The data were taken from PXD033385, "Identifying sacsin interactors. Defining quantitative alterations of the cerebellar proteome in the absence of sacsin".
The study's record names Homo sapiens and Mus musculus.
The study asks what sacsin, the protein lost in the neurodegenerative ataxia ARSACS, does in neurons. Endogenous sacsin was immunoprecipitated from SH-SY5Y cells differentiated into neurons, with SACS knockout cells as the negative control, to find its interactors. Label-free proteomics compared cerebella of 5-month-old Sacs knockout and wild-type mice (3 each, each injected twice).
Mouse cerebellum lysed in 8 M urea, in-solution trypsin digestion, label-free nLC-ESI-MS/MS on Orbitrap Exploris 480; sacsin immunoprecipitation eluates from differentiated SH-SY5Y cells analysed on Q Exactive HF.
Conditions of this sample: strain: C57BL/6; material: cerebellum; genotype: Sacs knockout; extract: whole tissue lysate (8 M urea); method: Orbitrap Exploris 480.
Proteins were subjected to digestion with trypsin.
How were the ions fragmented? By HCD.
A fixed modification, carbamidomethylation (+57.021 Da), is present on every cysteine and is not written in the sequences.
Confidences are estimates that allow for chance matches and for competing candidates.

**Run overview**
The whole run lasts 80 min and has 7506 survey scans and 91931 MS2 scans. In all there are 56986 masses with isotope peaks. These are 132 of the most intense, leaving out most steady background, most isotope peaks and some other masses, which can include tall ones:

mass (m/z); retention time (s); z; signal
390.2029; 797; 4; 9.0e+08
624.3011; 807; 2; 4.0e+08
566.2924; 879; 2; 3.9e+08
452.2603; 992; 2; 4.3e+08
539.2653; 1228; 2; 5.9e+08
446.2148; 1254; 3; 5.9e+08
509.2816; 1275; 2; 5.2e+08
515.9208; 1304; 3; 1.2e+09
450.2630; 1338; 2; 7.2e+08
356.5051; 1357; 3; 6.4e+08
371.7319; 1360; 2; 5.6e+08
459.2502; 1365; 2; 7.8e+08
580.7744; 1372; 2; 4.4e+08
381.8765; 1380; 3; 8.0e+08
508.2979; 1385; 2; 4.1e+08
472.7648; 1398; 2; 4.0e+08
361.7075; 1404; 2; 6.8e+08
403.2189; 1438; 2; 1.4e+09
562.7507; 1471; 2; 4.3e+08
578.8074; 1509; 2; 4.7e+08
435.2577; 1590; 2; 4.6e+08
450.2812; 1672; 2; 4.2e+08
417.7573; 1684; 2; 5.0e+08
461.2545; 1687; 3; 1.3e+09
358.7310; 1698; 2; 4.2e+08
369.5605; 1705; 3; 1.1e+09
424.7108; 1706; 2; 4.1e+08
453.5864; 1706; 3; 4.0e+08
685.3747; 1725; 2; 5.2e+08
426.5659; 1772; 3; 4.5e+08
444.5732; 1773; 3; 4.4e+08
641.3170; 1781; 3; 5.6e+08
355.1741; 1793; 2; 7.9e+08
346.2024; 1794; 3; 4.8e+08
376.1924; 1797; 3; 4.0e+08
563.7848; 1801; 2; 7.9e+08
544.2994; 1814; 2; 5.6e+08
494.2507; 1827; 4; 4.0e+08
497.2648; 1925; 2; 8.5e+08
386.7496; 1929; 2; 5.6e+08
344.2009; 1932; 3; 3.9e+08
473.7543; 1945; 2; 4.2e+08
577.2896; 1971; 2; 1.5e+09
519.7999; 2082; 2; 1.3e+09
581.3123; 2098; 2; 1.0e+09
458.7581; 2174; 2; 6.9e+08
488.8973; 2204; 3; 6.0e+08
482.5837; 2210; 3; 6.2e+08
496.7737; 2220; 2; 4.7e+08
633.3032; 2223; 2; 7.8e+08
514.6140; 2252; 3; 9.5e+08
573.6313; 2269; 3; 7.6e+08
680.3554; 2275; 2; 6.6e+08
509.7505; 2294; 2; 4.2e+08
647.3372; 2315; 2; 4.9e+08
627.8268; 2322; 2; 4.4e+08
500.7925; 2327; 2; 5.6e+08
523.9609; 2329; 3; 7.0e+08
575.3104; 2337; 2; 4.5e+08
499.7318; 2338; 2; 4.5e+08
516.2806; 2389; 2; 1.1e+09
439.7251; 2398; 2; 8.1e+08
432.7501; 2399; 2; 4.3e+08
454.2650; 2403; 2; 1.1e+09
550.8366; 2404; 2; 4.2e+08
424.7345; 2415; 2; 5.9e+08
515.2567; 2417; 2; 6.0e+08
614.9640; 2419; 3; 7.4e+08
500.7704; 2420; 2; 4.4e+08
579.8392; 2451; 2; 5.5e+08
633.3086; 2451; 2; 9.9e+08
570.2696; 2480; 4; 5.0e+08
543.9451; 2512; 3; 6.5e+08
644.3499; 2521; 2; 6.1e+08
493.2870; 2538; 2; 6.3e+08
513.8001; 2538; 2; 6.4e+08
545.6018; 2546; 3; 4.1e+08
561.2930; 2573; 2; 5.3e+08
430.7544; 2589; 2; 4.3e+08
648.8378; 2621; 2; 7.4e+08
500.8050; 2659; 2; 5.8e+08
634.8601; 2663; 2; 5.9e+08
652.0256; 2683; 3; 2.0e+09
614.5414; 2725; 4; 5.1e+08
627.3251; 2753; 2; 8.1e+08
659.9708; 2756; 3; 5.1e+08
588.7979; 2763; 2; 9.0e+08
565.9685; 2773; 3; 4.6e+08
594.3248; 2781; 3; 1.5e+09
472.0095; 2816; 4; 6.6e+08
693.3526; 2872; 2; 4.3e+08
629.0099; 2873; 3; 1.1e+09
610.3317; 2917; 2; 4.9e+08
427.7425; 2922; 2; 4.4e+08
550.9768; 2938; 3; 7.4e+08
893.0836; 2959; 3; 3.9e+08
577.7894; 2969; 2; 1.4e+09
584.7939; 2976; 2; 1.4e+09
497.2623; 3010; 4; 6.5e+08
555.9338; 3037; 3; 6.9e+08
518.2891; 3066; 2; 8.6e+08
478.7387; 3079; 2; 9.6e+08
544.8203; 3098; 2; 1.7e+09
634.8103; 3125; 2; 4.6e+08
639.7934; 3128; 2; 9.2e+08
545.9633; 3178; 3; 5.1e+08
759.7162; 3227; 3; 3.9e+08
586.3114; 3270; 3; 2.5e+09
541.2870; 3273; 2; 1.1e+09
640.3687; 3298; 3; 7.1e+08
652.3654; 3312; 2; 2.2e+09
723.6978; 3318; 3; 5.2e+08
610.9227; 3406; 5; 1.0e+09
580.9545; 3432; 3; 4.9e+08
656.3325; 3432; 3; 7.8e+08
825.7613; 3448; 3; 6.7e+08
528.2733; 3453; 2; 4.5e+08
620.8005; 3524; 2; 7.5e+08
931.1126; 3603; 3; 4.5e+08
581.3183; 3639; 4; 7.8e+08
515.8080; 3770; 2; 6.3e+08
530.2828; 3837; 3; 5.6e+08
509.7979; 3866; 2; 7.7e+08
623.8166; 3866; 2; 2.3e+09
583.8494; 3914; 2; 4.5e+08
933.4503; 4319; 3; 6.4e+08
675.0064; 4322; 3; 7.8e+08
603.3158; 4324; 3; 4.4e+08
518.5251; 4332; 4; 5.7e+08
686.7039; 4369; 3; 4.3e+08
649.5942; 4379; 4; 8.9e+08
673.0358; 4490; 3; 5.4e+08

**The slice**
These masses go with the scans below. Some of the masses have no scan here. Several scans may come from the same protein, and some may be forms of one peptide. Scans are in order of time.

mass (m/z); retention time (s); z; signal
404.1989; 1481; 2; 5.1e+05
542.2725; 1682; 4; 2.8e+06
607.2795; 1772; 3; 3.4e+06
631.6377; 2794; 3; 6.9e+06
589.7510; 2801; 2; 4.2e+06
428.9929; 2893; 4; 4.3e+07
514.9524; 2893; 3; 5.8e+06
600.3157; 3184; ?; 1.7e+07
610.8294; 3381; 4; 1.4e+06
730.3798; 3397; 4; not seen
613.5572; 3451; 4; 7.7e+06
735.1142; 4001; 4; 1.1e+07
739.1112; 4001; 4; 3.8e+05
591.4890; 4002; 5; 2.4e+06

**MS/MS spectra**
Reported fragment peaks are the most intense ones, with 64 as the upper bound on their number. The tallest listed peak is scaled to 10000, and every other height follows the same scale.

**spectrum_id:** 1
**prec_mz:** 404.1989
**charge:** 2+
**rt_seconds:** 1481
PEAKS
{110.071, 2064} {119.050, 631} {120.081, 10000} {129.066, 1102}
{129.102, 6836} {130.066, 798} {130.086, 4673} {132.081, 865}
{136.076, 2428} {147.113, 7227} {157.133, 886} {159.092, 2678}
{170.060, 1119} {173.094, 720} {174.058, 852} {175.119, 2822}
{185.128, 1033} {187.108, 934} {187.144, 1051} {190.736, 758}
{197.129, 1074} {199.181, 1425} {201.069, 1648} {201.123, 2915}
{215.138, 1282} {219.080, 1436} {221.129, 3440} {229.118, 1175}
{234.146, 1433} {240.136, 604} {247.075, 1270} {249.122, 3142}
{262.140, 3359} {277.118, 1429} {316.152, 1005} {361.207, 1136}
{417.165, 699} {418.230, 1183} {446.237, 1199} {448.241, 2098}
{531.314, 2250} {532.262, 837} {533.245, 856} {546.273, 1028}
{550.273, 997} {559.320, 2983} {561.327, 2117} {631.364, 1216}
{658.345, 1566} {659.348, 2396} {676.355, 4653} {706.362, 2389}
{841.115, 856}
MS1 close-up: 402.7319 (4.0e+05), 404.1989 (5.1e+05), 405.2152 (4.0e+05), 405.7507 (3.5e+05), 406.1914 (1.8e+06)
Leading candidate: MDLSVDK (99%)
Source protein: Trinucleotide repeat-containing gene 6B protein (Tnrc6b, Q8BKI2)
Assignments: y1-H2O (129.102); y1-NH3 (130.086); y1 (147.113); a2 (219.080); b2 (247.075); y2 (262.140); internal DLS (316.152); y3 (361.207); y4 (448.241); y5 (561.327); y6-H2O (658.345); y6 (676.355)

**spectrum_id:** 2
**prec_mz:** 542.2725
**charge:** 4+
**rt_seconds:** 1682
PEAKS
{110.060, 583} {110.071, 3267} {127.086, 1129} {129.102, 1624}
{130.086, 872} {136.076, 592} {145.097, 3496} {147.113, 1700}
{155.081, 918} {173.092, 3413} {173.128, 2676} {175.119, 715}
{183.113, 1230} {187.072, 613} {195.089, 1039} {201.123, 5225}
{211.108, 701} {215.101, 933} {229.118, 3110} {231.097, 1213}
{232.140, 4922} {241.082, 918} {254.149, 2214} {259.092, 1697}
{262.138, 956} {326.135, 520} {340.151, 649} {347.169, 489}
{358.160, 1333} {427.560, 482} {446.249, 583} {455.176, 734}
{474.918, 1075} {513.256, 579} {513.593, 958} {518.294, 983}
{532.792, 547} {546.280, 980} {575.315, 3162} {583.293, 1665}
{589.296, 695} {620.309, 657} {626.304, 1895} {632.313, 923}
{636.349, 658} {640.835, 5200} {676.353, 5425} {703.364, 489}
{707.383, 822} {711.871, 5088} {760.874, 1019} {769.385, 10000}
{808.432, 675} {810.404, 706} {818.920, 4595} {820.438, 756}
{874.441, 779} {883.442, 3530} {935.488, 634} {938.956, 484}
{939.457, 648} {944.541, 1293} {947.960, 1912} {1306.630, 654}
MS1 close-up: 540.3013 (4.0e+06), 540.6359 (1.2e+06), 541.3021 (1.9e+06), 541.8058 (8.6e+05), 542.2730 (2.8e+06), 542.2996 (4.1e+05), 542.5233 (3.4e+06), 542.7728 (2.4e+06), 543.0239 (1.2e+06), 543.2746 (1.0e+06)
Leading candidate: ATVEEVDAAMNARPHKVDGR (98%)
Source protein: Heterogeneous nuclear ribonucleoprotein A1 (Hnrnpa1, P49312) (or a close relative)
Assignments: immonium H (110.071); a2 (145.097); b2-H2O (155.081); b2 (173.092); internal TV-CO (173.128); y1 (175.119); internal TV-H2O (183.113); internal DA (187.072); internal TV (201.123); internal VE-H2O (211.108); internal VD (215.101); internal VE (229.118); internal EE-CO (231.097); y2 (232.140); internal EE-H2O (241.082); b3-H2O (254.149); internal EE (259.092); internal VEE-H2O (340.151); y3 (347.169); internal VEE (358.160); y11^3 (427.560); y13^3 (474.918); y14^3 (513.256); y14^3+i (513.593); y9^2 (518.294); y15^3 (546.280); y10^2 (575.315); y16^3 (589.296); y17^3 (632.313); y11^2 (640.835); y12^2 (676.353); y13-NH3^2 (703.364); y13^2 (711.871); y14-NH3^2 (760.874); y14^2 (769.385); y15-NH3^2 (810.404); y15^2 (818.920); y16-H2O^2 (874.441); y16^2 (883.442); y17-H2O^2 (938.956); y17-NH3^2 (939.457); y17^2 (947.960)

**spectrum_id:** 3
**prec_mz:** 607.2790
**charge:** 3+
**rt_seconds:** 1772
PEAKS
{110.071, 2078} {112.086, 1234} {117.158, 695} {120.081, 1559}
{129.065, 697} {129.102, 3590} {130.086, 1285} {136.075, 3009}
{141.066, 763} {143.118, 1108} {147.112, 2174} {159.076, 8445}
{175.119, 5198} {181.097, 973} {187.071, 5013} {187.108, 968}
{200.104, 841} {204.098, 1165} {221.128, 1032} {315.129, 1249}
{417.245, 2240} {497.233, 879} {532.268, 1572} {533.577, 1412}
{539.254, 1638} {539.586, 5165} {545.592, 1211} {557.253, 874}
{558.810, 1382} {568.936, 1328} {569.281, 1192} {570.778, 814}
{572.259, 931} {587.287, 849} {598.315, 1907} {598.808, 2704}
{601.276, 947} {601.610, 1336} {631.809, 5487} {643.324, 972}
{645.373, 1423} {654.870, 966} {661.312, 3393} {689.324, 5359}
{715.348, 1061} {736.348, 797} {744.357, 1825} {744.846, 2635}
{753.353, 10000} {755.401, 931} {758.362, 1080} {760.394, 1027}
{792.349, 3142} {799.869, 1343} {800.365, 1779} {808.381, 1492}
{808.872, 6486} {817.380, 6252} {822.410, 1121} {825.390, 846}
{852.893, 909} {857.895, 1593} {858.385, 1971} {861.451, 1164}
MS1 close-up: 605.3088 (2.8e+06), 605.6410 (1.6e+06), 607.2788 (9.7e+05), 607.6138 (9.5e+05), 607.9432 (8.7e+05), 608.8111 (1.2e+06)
Leading candidate: DAQQDARDKMEDIER (99%)
Source protein: Structural maintenance of chromosomes protein 3 (Smc3, Q9CW03)
Assignments: immonium R-NH3 (112.086); a2 (159.076); y1 (175.119); b2 (187.071); internal AQ (200.104); b3 (315.129); y3 (417.245); y4 (532.268); y14^3 (568.936); y9-H2O^2 (587.287); precursor-H2O^3 (601.276); precursor-NH3^3 (601.610); y10^2 (631.809); y5 (661.312); y11^2 (689.324); y12-NH3^2 (744.846); y12^2 (753.353); y6 (792.349); y13-H2O^2 (808.381); y13-NH3^2 (808.872); y13^2 (817.380); y14^2 (852.893)

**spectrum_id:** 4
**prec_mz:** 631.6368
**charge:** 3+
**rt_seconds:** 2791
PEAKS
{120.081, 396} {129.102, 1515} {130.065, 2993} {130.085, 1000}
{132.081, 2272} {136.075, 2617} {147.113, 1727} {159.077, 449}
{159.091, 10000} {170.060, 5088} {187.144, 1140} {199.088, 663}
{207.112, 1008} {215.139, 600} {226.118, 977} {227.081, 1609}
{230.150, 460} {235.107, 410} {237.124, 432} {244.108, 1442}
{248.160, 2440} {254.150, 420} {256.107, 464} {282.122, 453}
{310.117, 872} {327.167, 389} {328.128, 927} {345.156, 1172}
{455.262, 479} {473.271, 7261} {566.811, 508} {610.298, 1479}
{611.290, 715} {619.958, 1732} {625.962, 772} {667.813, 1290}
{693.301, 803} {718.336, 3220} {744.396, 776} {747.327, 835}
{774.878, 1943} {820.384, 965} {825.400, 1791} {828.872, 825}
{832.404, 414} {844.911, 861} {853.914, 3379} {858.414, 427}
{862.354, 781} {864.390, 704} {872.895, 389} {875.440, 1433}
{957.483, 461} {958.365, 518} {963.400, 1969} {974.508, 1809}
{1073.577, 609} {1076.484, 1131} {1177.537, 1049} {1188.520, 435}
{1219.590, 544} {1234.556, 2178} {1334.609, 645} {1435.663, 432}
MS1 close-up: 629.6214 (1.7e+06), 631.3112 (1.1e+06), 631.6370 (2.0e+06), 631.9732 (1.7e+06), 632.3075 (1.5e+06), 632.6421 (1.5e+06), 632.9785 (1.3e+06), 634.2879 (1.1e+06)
Leading candidate: WGTLTDCVVMRDPNTK (99%)
Source protein: Heterogeneous nuclear ribonucleoprotein A1 (Hnrnpa1, P49312) (or a close relative)
Assignments: y1-H2O (129.102); y1-NH3 (130.085); y1 (147.113); immonium W (159.091); y2-H2O (230.150); b2 (244.108); y2 (248.160); b3 (345.156); y10^2 (610.298); precursor-NH3^3 (625.962); y11^2 (667.813); y12^2 (718.336); y13^2 (774.878); y14^2 (825.400); y15-H2O^2 (844.911); y15^2 (853.914); y10 (1219.590); y11 (1334.609); y12 (1435.663)

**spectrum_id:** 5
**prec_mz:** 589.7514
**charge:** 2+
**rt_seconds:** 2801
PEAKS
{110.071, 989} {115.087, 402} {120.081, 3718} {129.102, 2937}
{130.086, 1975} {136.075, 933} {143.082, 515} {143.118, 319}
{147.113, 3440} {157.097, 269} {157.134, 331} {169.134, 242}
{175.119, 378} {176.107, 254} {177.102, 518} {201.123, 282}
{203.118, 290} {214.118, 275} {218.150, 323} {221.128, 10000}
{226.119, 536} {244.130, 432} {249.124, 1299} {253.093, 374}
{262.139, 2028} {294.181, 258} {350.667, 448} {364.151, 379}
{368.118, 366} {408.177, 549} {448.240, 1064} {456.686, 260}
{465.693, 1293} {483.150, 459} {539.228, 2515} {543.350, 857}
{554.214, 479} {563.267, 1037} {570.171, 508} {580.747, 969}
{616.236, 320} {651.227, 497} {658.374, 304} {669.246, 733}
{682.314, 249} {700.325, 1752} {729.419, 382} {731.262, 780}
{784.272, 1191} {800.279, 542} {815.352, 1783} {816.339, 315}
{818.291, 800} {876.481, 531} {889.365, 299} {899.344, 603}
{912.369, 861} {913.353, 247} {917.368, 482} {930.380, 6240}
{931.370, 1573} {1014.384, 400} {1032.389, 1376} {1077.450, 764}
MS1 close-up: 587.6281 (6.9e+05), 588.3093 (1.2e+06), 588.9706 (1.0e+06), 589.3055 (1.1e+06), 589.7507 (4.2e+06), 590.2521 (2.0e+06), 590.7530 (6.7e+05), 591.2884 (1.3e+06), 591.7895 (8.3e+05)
Leading candidate: TFDDHDSVDK (99%)
Source protein: Heterogeneous nuclear ribonucleoprotein A1 (Hnrnpa1, P49312) (or a close relative)
Assignments: immonium H (110.071); immonium F (120.081); y1-H2O (129.102); y1-NH3 (130.086); y1 (147.113); a2 (221.128); y2-H2O (244.130); b2 (249.124); internal DH (253.093); y2 (262.139); y6^2 (350.667); b3 (364.151); internal DDH (368.118); y7^2 (408.177); y4 (448.240); y8-H2O^2 (456.686); y8^2 (465.693); internal DDHD (483.150); y9^2 (539.228); y5 (563.267); precursor-H2O^2 (580.747); b5 (616.236); y6-H2O (682.314); y6 (700.325); b6 (731.262); b7-H2O (800.279); y7 (815.352); b7 (818.291); a8 (889.365); b8-H2O (899.344); y8-H2O (912.369); y8-NH3 (913.353); b8 (917.368); y8 (930.380); b9-H2O (1014.384); b9 (1032.389); y9 (1077.450)

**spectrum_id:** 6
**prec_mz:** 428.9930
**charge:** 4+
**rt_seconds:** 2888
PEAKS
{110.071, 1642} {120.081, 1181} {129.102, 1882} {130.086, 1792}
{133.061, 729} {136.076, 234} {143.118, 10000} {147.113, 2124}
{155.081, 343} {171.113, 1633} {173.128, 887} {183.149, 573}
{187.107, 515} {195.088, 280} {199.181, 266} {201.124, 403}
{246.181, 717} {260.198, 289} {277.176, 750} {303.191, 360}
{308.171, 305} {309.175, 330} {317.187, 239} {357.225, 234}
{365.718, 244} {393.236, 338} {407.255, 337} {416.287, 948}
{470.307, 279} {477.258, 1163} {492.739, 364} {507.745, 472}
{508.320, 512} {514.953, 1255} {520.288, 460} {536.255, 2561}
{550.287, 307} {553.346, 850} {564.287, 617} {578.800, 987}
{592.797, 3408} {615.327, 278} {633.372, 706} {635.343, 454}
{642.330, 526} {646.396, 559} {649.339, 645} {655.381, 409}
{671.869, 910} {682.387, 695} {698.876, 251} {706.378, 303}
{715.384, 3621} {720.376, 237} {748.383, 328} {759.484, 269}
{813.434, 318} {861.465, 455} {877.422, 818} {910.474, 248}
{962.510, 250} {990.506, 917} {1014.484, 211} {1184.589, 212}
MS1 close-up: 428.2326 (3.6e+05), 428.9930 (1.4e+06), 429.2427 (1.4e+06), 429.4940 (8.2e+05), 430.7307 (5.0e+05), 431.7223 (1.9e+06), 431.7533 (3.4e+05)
Leading candidate: GLLSIRYPMEHGIVK (99%)
Source protein: Alpha-centractin (Actr1a, P61164)
Assignments: immonium H (110.071); y1-H2O (129.102); y1-NH3 (130.086); immonium Y (136.076); a2 (143.118); y1 (147.113); b2 (171.113); internal LS-CO (173.128); internal HG (195.088); internal LS (201.124); y2 (246.181); y5^2 (277.176); internal HGI (308.171); internal SIR (357.225); b7-H2O^2 (393.236); y4 (416.287); internal LSIR (470.307); y12^3 (477.258); y13^3 (514.953); internal SIRY (520.288); y5 (553.346); y10^2 (615.327); b11^2 (649.339); y11^2 (671.869); y6 (682.387); y12-H2O^2 (706.378); y12^2 (715.384); y7 (813.434); y8 (910.474)

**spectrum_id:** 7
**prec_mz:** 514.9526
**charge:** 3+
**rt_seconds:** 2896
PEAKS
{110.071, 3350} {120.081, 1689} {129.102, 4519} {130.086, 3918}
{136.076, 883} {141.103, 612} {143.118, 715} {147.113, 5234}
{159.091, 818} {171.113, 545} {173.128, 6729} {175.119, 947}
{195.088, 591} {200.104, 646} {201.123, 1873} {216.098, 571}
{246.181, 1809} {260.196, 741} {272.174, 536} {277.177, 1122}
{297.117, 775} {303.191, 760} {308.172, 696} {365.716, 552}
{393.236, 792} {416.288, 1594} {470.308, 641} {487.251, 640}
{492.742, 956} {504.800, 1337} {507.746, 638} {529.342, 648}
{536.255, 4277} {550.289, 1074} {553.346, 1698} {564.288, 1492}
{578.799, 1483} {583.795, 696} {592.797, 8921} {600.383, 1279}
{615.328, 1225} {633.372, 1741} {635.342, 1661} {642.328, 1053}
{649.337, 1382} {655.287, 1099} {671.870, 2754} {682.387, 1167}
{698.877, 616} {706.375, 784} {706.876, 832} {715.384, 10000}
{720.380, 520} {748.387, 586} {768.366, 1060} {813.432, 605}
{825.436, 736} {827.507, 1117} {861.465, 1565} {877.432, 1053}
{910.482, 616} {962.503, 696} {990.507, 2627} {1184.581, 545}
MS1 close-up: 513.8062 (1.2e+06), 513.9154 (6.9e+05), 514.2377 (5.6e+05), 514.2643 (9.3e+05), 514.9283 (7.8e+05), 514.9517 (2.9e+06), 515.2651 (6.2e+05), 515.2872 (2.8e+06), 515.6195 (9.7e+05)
Relative to scan 6, the neutral mass is about 170.11 Da lighter. The two peak together, so the shorter may have broken off the longer in the ion source. Recurring here: that scan's y5, y5^2, y6, y7, y8, y10^2, y11^2 and y12^2. Shifted by that mass, divided by the ion's charge: that scan's b11^2 to 564.288 (b9^2 here).
Leading candidate: LSIRYPMEHGIVK (99%)
Source protein: Alpha-centractin (Actr1a, P61164)
Assignments: immonium H (110.071); y1-H2O (129.102); y1-NH3 (130.086); immonium Y (136.076); internal GI-CO (143.118); y1 (147.113); internal GI (171.113); a2 (173.128); internal HG (195.088); b2 (201.123); y2 (246.181); y5^2 (277.177); internal HGI (308.172); b6^2 (365.716); y4 (416.288); b4 (470.308); y5 (553.346); b9^2 (564.288); b10-H2O^2 (583.795); b10^2 (592.797); y10^2 (615.328); b5 (633.372); b11^2 (649.337); y11^2 (671.870); y6 (682.387); b12^2 (698.877); y12-H2O^2 (706.375); y12-NH3^2 (706.876); y12^2 (715.384); y7 (813.432); b7 (861.465); y8 (910.482); b8 (990.507); b10 (1184.581)

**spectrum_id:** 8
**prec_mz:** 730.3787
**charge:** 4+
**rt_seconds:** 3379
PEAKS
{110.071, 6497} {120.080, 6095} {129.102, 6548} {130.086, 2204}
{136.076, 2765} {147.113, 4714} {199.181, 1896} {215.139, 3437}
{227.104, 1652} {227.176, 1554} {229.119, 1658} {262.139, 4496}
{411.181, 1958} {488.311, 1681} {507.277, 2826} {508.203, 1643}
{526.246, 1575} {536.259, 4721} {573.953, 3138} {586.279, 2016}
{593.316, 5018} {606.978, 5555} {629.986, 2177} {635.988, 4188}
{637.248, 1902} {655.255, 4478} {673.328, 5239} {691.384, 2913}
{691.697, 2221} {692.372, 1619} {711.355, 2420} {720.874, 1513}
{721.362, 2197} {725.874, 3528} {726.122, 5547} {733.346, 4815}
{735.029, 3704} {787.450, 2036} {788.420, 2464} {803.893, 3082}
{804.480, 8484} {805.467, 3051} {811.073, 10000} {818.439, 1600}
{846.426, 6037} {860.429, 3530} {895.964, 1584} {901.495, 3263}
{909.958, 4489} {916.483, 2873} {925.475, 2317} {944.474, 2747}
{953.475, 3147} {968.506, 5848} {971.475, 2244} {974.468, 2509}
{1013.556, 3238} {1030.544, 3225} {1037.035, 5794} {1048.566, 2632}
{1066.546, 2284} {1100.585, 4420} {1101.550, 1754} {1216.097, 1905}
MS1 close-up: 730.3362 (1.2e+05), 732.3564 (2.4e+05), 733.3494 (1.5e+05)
Leading candidate: RWENFIHSENRHLVSPEALDLLDK (99%)
Source protein: Casein kinase II subunit alpha' (Csnk2a2, O54833)
Assignments: immonium H (110.071); immonium F (120.080); y1-H2O (129.102); y1-NH3 (130.086); y1 (147.113); internal LL-CO (199.181); internal PE (227.104); internal LL (227.176); internal LD (229.119); y2 (262.139); y4 (488.311); y9^2 (507.277); b12^3 (536.259); b13^3 (573.953); b4 (586.279); b14^3 (606.978); b15^3 (635.988); y18^3 (691.697); b17^3 (711.355); precursor-H2O^4 (725.874); precursor-NH3^4 (726.122); b5 (733.346); b18^3 (735.029); y7 (787.450); b12^2 (803.893); b20^3 (811.073); b6 (846.426); b13^2 (860.429); b14^2 (909.958); y8 (916.483); b15-H2O^2 (944.474); b15^2 (953.475); y17^2 (968.506); y9 (1013.556); y18^2 (1037.035); b17^2 (1066.546); y10 (1100.585); b20^2 (1216.097)

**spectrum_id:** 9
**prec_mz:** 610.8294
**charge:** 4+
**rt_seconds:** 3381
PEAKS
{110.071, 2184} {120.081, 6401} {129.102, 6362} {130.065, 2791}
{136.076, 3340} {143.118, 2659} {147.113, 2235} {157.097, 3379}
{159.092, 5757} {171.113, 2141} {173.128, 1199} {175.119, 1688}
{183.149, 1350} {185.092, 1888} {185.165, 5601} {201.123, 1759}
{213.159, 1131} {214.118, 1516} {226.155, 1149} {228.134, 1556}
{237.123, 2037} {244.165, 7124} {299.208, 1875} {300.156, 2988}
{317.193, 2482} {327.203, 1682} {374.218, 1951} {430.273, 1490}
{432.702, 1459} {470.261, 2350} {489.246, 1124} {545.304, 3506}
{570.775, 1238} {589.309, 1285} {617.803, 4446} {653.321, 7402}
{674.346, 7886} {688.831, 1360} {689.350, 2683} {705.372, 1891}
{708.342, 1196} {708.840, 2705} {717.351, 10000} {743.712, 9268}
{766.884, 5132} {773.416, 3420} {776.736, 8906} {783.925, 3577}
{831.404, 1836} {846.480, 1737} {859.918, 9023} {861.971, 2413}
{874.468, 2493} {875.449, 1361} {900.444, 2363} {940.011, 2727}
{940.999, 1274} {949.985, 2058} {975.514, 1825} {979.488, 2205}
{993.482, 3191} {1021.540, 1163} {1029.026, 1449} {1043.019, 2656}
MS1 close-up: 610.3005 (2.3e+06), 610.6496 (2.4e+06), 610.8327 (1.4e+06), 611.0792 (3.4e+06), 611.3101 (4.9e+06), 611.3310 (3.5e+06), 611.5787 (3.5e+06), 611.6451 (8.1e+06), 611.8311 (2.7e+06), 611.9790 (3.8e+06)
Leading candidate: SPLTYGVGVLNRYVEGKHPPEK (85%); else another sequence or form (15%)
Source protein: Heat shock 70 kDa protein 12A (Hspa12a, Q8K0U4)
Assignments: immonium H (110.071); y1-H2O (129.102); immonium Y (136.076); y1 (147.113); a2 (157.097); b2 (185.092); y4 (470.261); y5-H2O (589.309); y13^2 (783.925); y15^2 (861.971); b9 (874.468); y17^2 (940.011); y18^2 (1021.540)
Probably co-isolated: GVGIISEGNETVEDIAAR, 3+, precursor 610.65. Ions: y1 (175.119); b3 (214.118); y3 (317.193); b4 (327.203); y5 (545.304); y6 (674.346); y7 (773.416)

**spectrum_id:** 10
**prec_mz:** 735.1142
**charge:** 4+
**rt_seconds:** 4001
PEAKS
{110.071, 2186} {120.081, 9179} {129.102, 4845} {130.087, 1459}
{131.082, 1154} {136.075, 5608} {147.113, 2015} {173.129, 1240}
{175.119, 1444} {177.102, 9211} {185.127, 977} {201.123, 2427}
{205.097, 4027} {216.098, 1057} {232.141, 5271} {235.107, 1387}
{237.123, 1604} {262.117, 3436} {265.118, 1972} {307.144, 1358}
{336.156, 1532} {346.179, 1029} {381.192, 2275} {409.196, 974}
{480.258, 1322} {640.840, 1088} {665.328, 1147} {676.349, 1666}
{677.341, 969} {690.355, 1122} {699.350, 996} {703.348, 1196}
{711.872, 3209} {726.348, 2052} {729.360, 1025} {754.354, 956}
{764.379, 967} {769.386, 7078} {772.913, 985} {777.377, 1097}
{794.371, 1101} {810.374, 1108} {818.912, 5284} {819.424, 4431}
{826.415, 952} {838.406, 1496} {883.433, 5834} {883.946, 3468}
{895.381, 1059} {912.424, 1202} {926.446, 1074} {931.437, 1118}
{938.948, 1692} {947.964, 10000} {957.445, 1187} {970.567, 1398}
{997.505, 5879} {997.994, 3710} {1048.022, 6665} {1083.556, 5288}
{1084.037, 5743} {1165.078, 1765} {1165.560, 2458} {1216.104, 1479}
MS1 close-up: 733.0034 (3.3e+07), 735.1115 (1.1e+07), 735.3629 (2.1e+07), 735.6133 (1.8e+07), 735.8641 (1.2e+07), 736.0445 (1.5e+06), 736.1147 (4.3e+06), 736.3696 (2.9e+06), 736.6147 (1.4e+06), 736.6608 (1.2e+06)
Compared with scan 2, this peptide measures about 771.37 Da heavier. The peaks in common include scan 2's y2, y11^2, y12^2, y13^2, y14^2, y15^2, y16^2 and y17^2.
Leading candidate: GFGFVTYATVEEVDAAMNARPHKVDGR (99%)
Source protein: Heterogeneous nuclear ribonucleoprotein A1 (Hnrnpa1, P49312) (or a close relative)
Assignments: immonium H (110.071); immonium F (120.081); immonium Y (136.075); internal VT-CO (173.129); y1 (175.119); a2 (177.102); internal VT (201.123); b2 (205.097); y2 (232.141); internal YA (235.107); internal TY-CO (237.123); b3 (262.117); internal TY (265.118); internal TYA (336.156); internal HKVD (480.258); y11^2 (640.840); y18^3 (665.328); y12^2 (676.349); y13-NH3^2 (703.348); y13^2 (711.872); b7-H2O (754.354); y14^2 (769.386); y15^2 (818.912); y16^2 (883.433); b9-H2O (926.446); y17-H2O^2 (938.948); y17^2 (947.964); y18^2 (997.505); y19^2 (1048.022); y20^2 (1083.556); y21^2 (1165.078)

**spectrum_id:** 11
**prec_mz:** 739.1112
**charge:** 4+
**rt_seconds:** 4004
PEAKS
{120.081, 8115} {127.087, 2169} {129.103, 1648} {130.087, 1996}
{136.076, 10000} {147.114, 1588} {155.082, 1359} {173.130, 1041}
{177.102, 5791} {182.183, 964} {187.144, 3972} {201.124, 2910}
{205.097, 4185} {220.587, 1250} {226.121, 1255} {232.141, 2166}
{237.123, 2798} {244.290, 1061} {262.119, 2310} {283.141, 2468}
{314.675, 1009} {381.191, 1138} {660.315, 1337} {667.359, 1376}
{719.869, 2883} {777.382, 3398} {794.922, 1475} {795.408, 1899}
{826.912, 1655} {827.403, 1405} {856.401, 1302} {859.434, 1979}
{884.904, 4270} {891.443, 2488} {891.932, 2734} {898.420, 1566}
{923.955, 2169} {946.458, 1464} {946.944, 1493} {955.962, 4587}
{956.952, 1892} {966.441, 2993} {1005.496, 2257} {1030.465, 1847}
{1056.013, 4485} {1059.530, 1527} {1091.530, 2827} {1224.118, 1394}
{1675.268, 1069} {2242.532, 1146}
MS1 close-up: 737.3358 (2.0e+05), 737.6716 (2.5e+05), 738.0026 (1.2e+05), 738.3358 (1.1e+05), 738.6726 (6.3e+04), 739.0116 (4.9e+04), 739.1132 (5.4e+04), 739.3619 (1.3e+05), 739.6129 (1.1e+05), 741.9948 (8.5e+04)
Against scan 10, the neutral mass is about 15.99 Da heavier. The peaks in common include that scan's b2, b3 and y2. Shifted by that mass, divided by the ion's charge: that scan's y13^2 to 719.869, y14^2 to 777.382, y15^2 to 826.912, y16^2 to 891.443, y17^2 to 955.962.
Leading candidate: GFGFVTYATVEEVDAAM(ox)NARPHKVDGR (90%)
Source protein: Heterogeneous nuclear ribonucleoprotein A1 (Hnrnpa1, P49312) (or a close relative)
Assignments: immonium F (120.081); immonium Y (136.076); internal VT-CO (173.130); a2 (177.102); internal VT (201.124); b2 (205.097); y2 (232.141); b3 (262.119); y13^2 (719.869); y14^2 (777.382); y15-CH4SO^2 (794.922); y15^2 (826.912); y16^2 (891.443); y17-CH4SO^2 (923.955); y17^2 (955.962); y18^2 (1005.496); y19^2 (1056.013); y20^2 (1091.530)

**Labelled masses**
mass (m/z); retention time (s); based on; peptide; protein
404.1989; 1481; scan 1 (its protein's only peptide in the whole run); MDLSVDK; Tnrc6b (rests on one peptide)
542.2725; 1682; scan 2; ATVEEVDAAMNARPHKVDGR; Hnrnpa1 (or a close relative)
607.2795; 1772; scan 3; DAQQDARDKMEDIER; Smc3
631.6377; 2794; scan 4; WGTLTDCVVMRDPNTK; Hnrnpa1 (or a close relative)
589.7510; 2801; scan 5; TFDDHDSVDK; Hnrnpa1 (or a close relative)
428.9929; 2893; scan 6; GLLSIRYPMEHGIVK; Actr1a
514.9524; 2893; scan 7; LSIRYPMEHGIVK; Actr1a
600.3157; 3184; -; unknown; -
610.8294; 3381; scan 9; SPLTYGVGVLNRYVEGKHPPEK; Hspa12a
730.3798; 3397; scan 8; RWENFIHSENRHLVSPEALDLLDK; Csnk2a2
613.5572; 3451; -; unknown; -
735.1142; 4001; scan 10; GFGFVTYATVEEVDAAMNARPHKVDGR; Hnrnpa1 (or a close relative)
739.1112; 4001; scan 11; GFGFVTYATVEEVDAAM(ox)NARPHKVDGR; Hnrnpa1 (or a close relative)
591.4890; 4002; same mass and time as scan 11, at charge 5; GFGFVTYATVEEVDAAM(ox)NARPHKVDGR; Hnrnpa1 (or a close relative)

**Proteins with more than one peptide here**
- Scans 2, 4, 5, 10 and 11: 4 peptides of Heterogeneous nuclear ribonucleoprotein A1 (Hnrnpa1, P49312). These scans cover residues 37-52, 56-82 and 152-161 of its 320 residues. Each could also come from a close relative.
- Scans 6 and 7: 2 peptides of Alpha-centractin (Actr1a, P61164). These scans cover residues 67-81 of its 376 residues.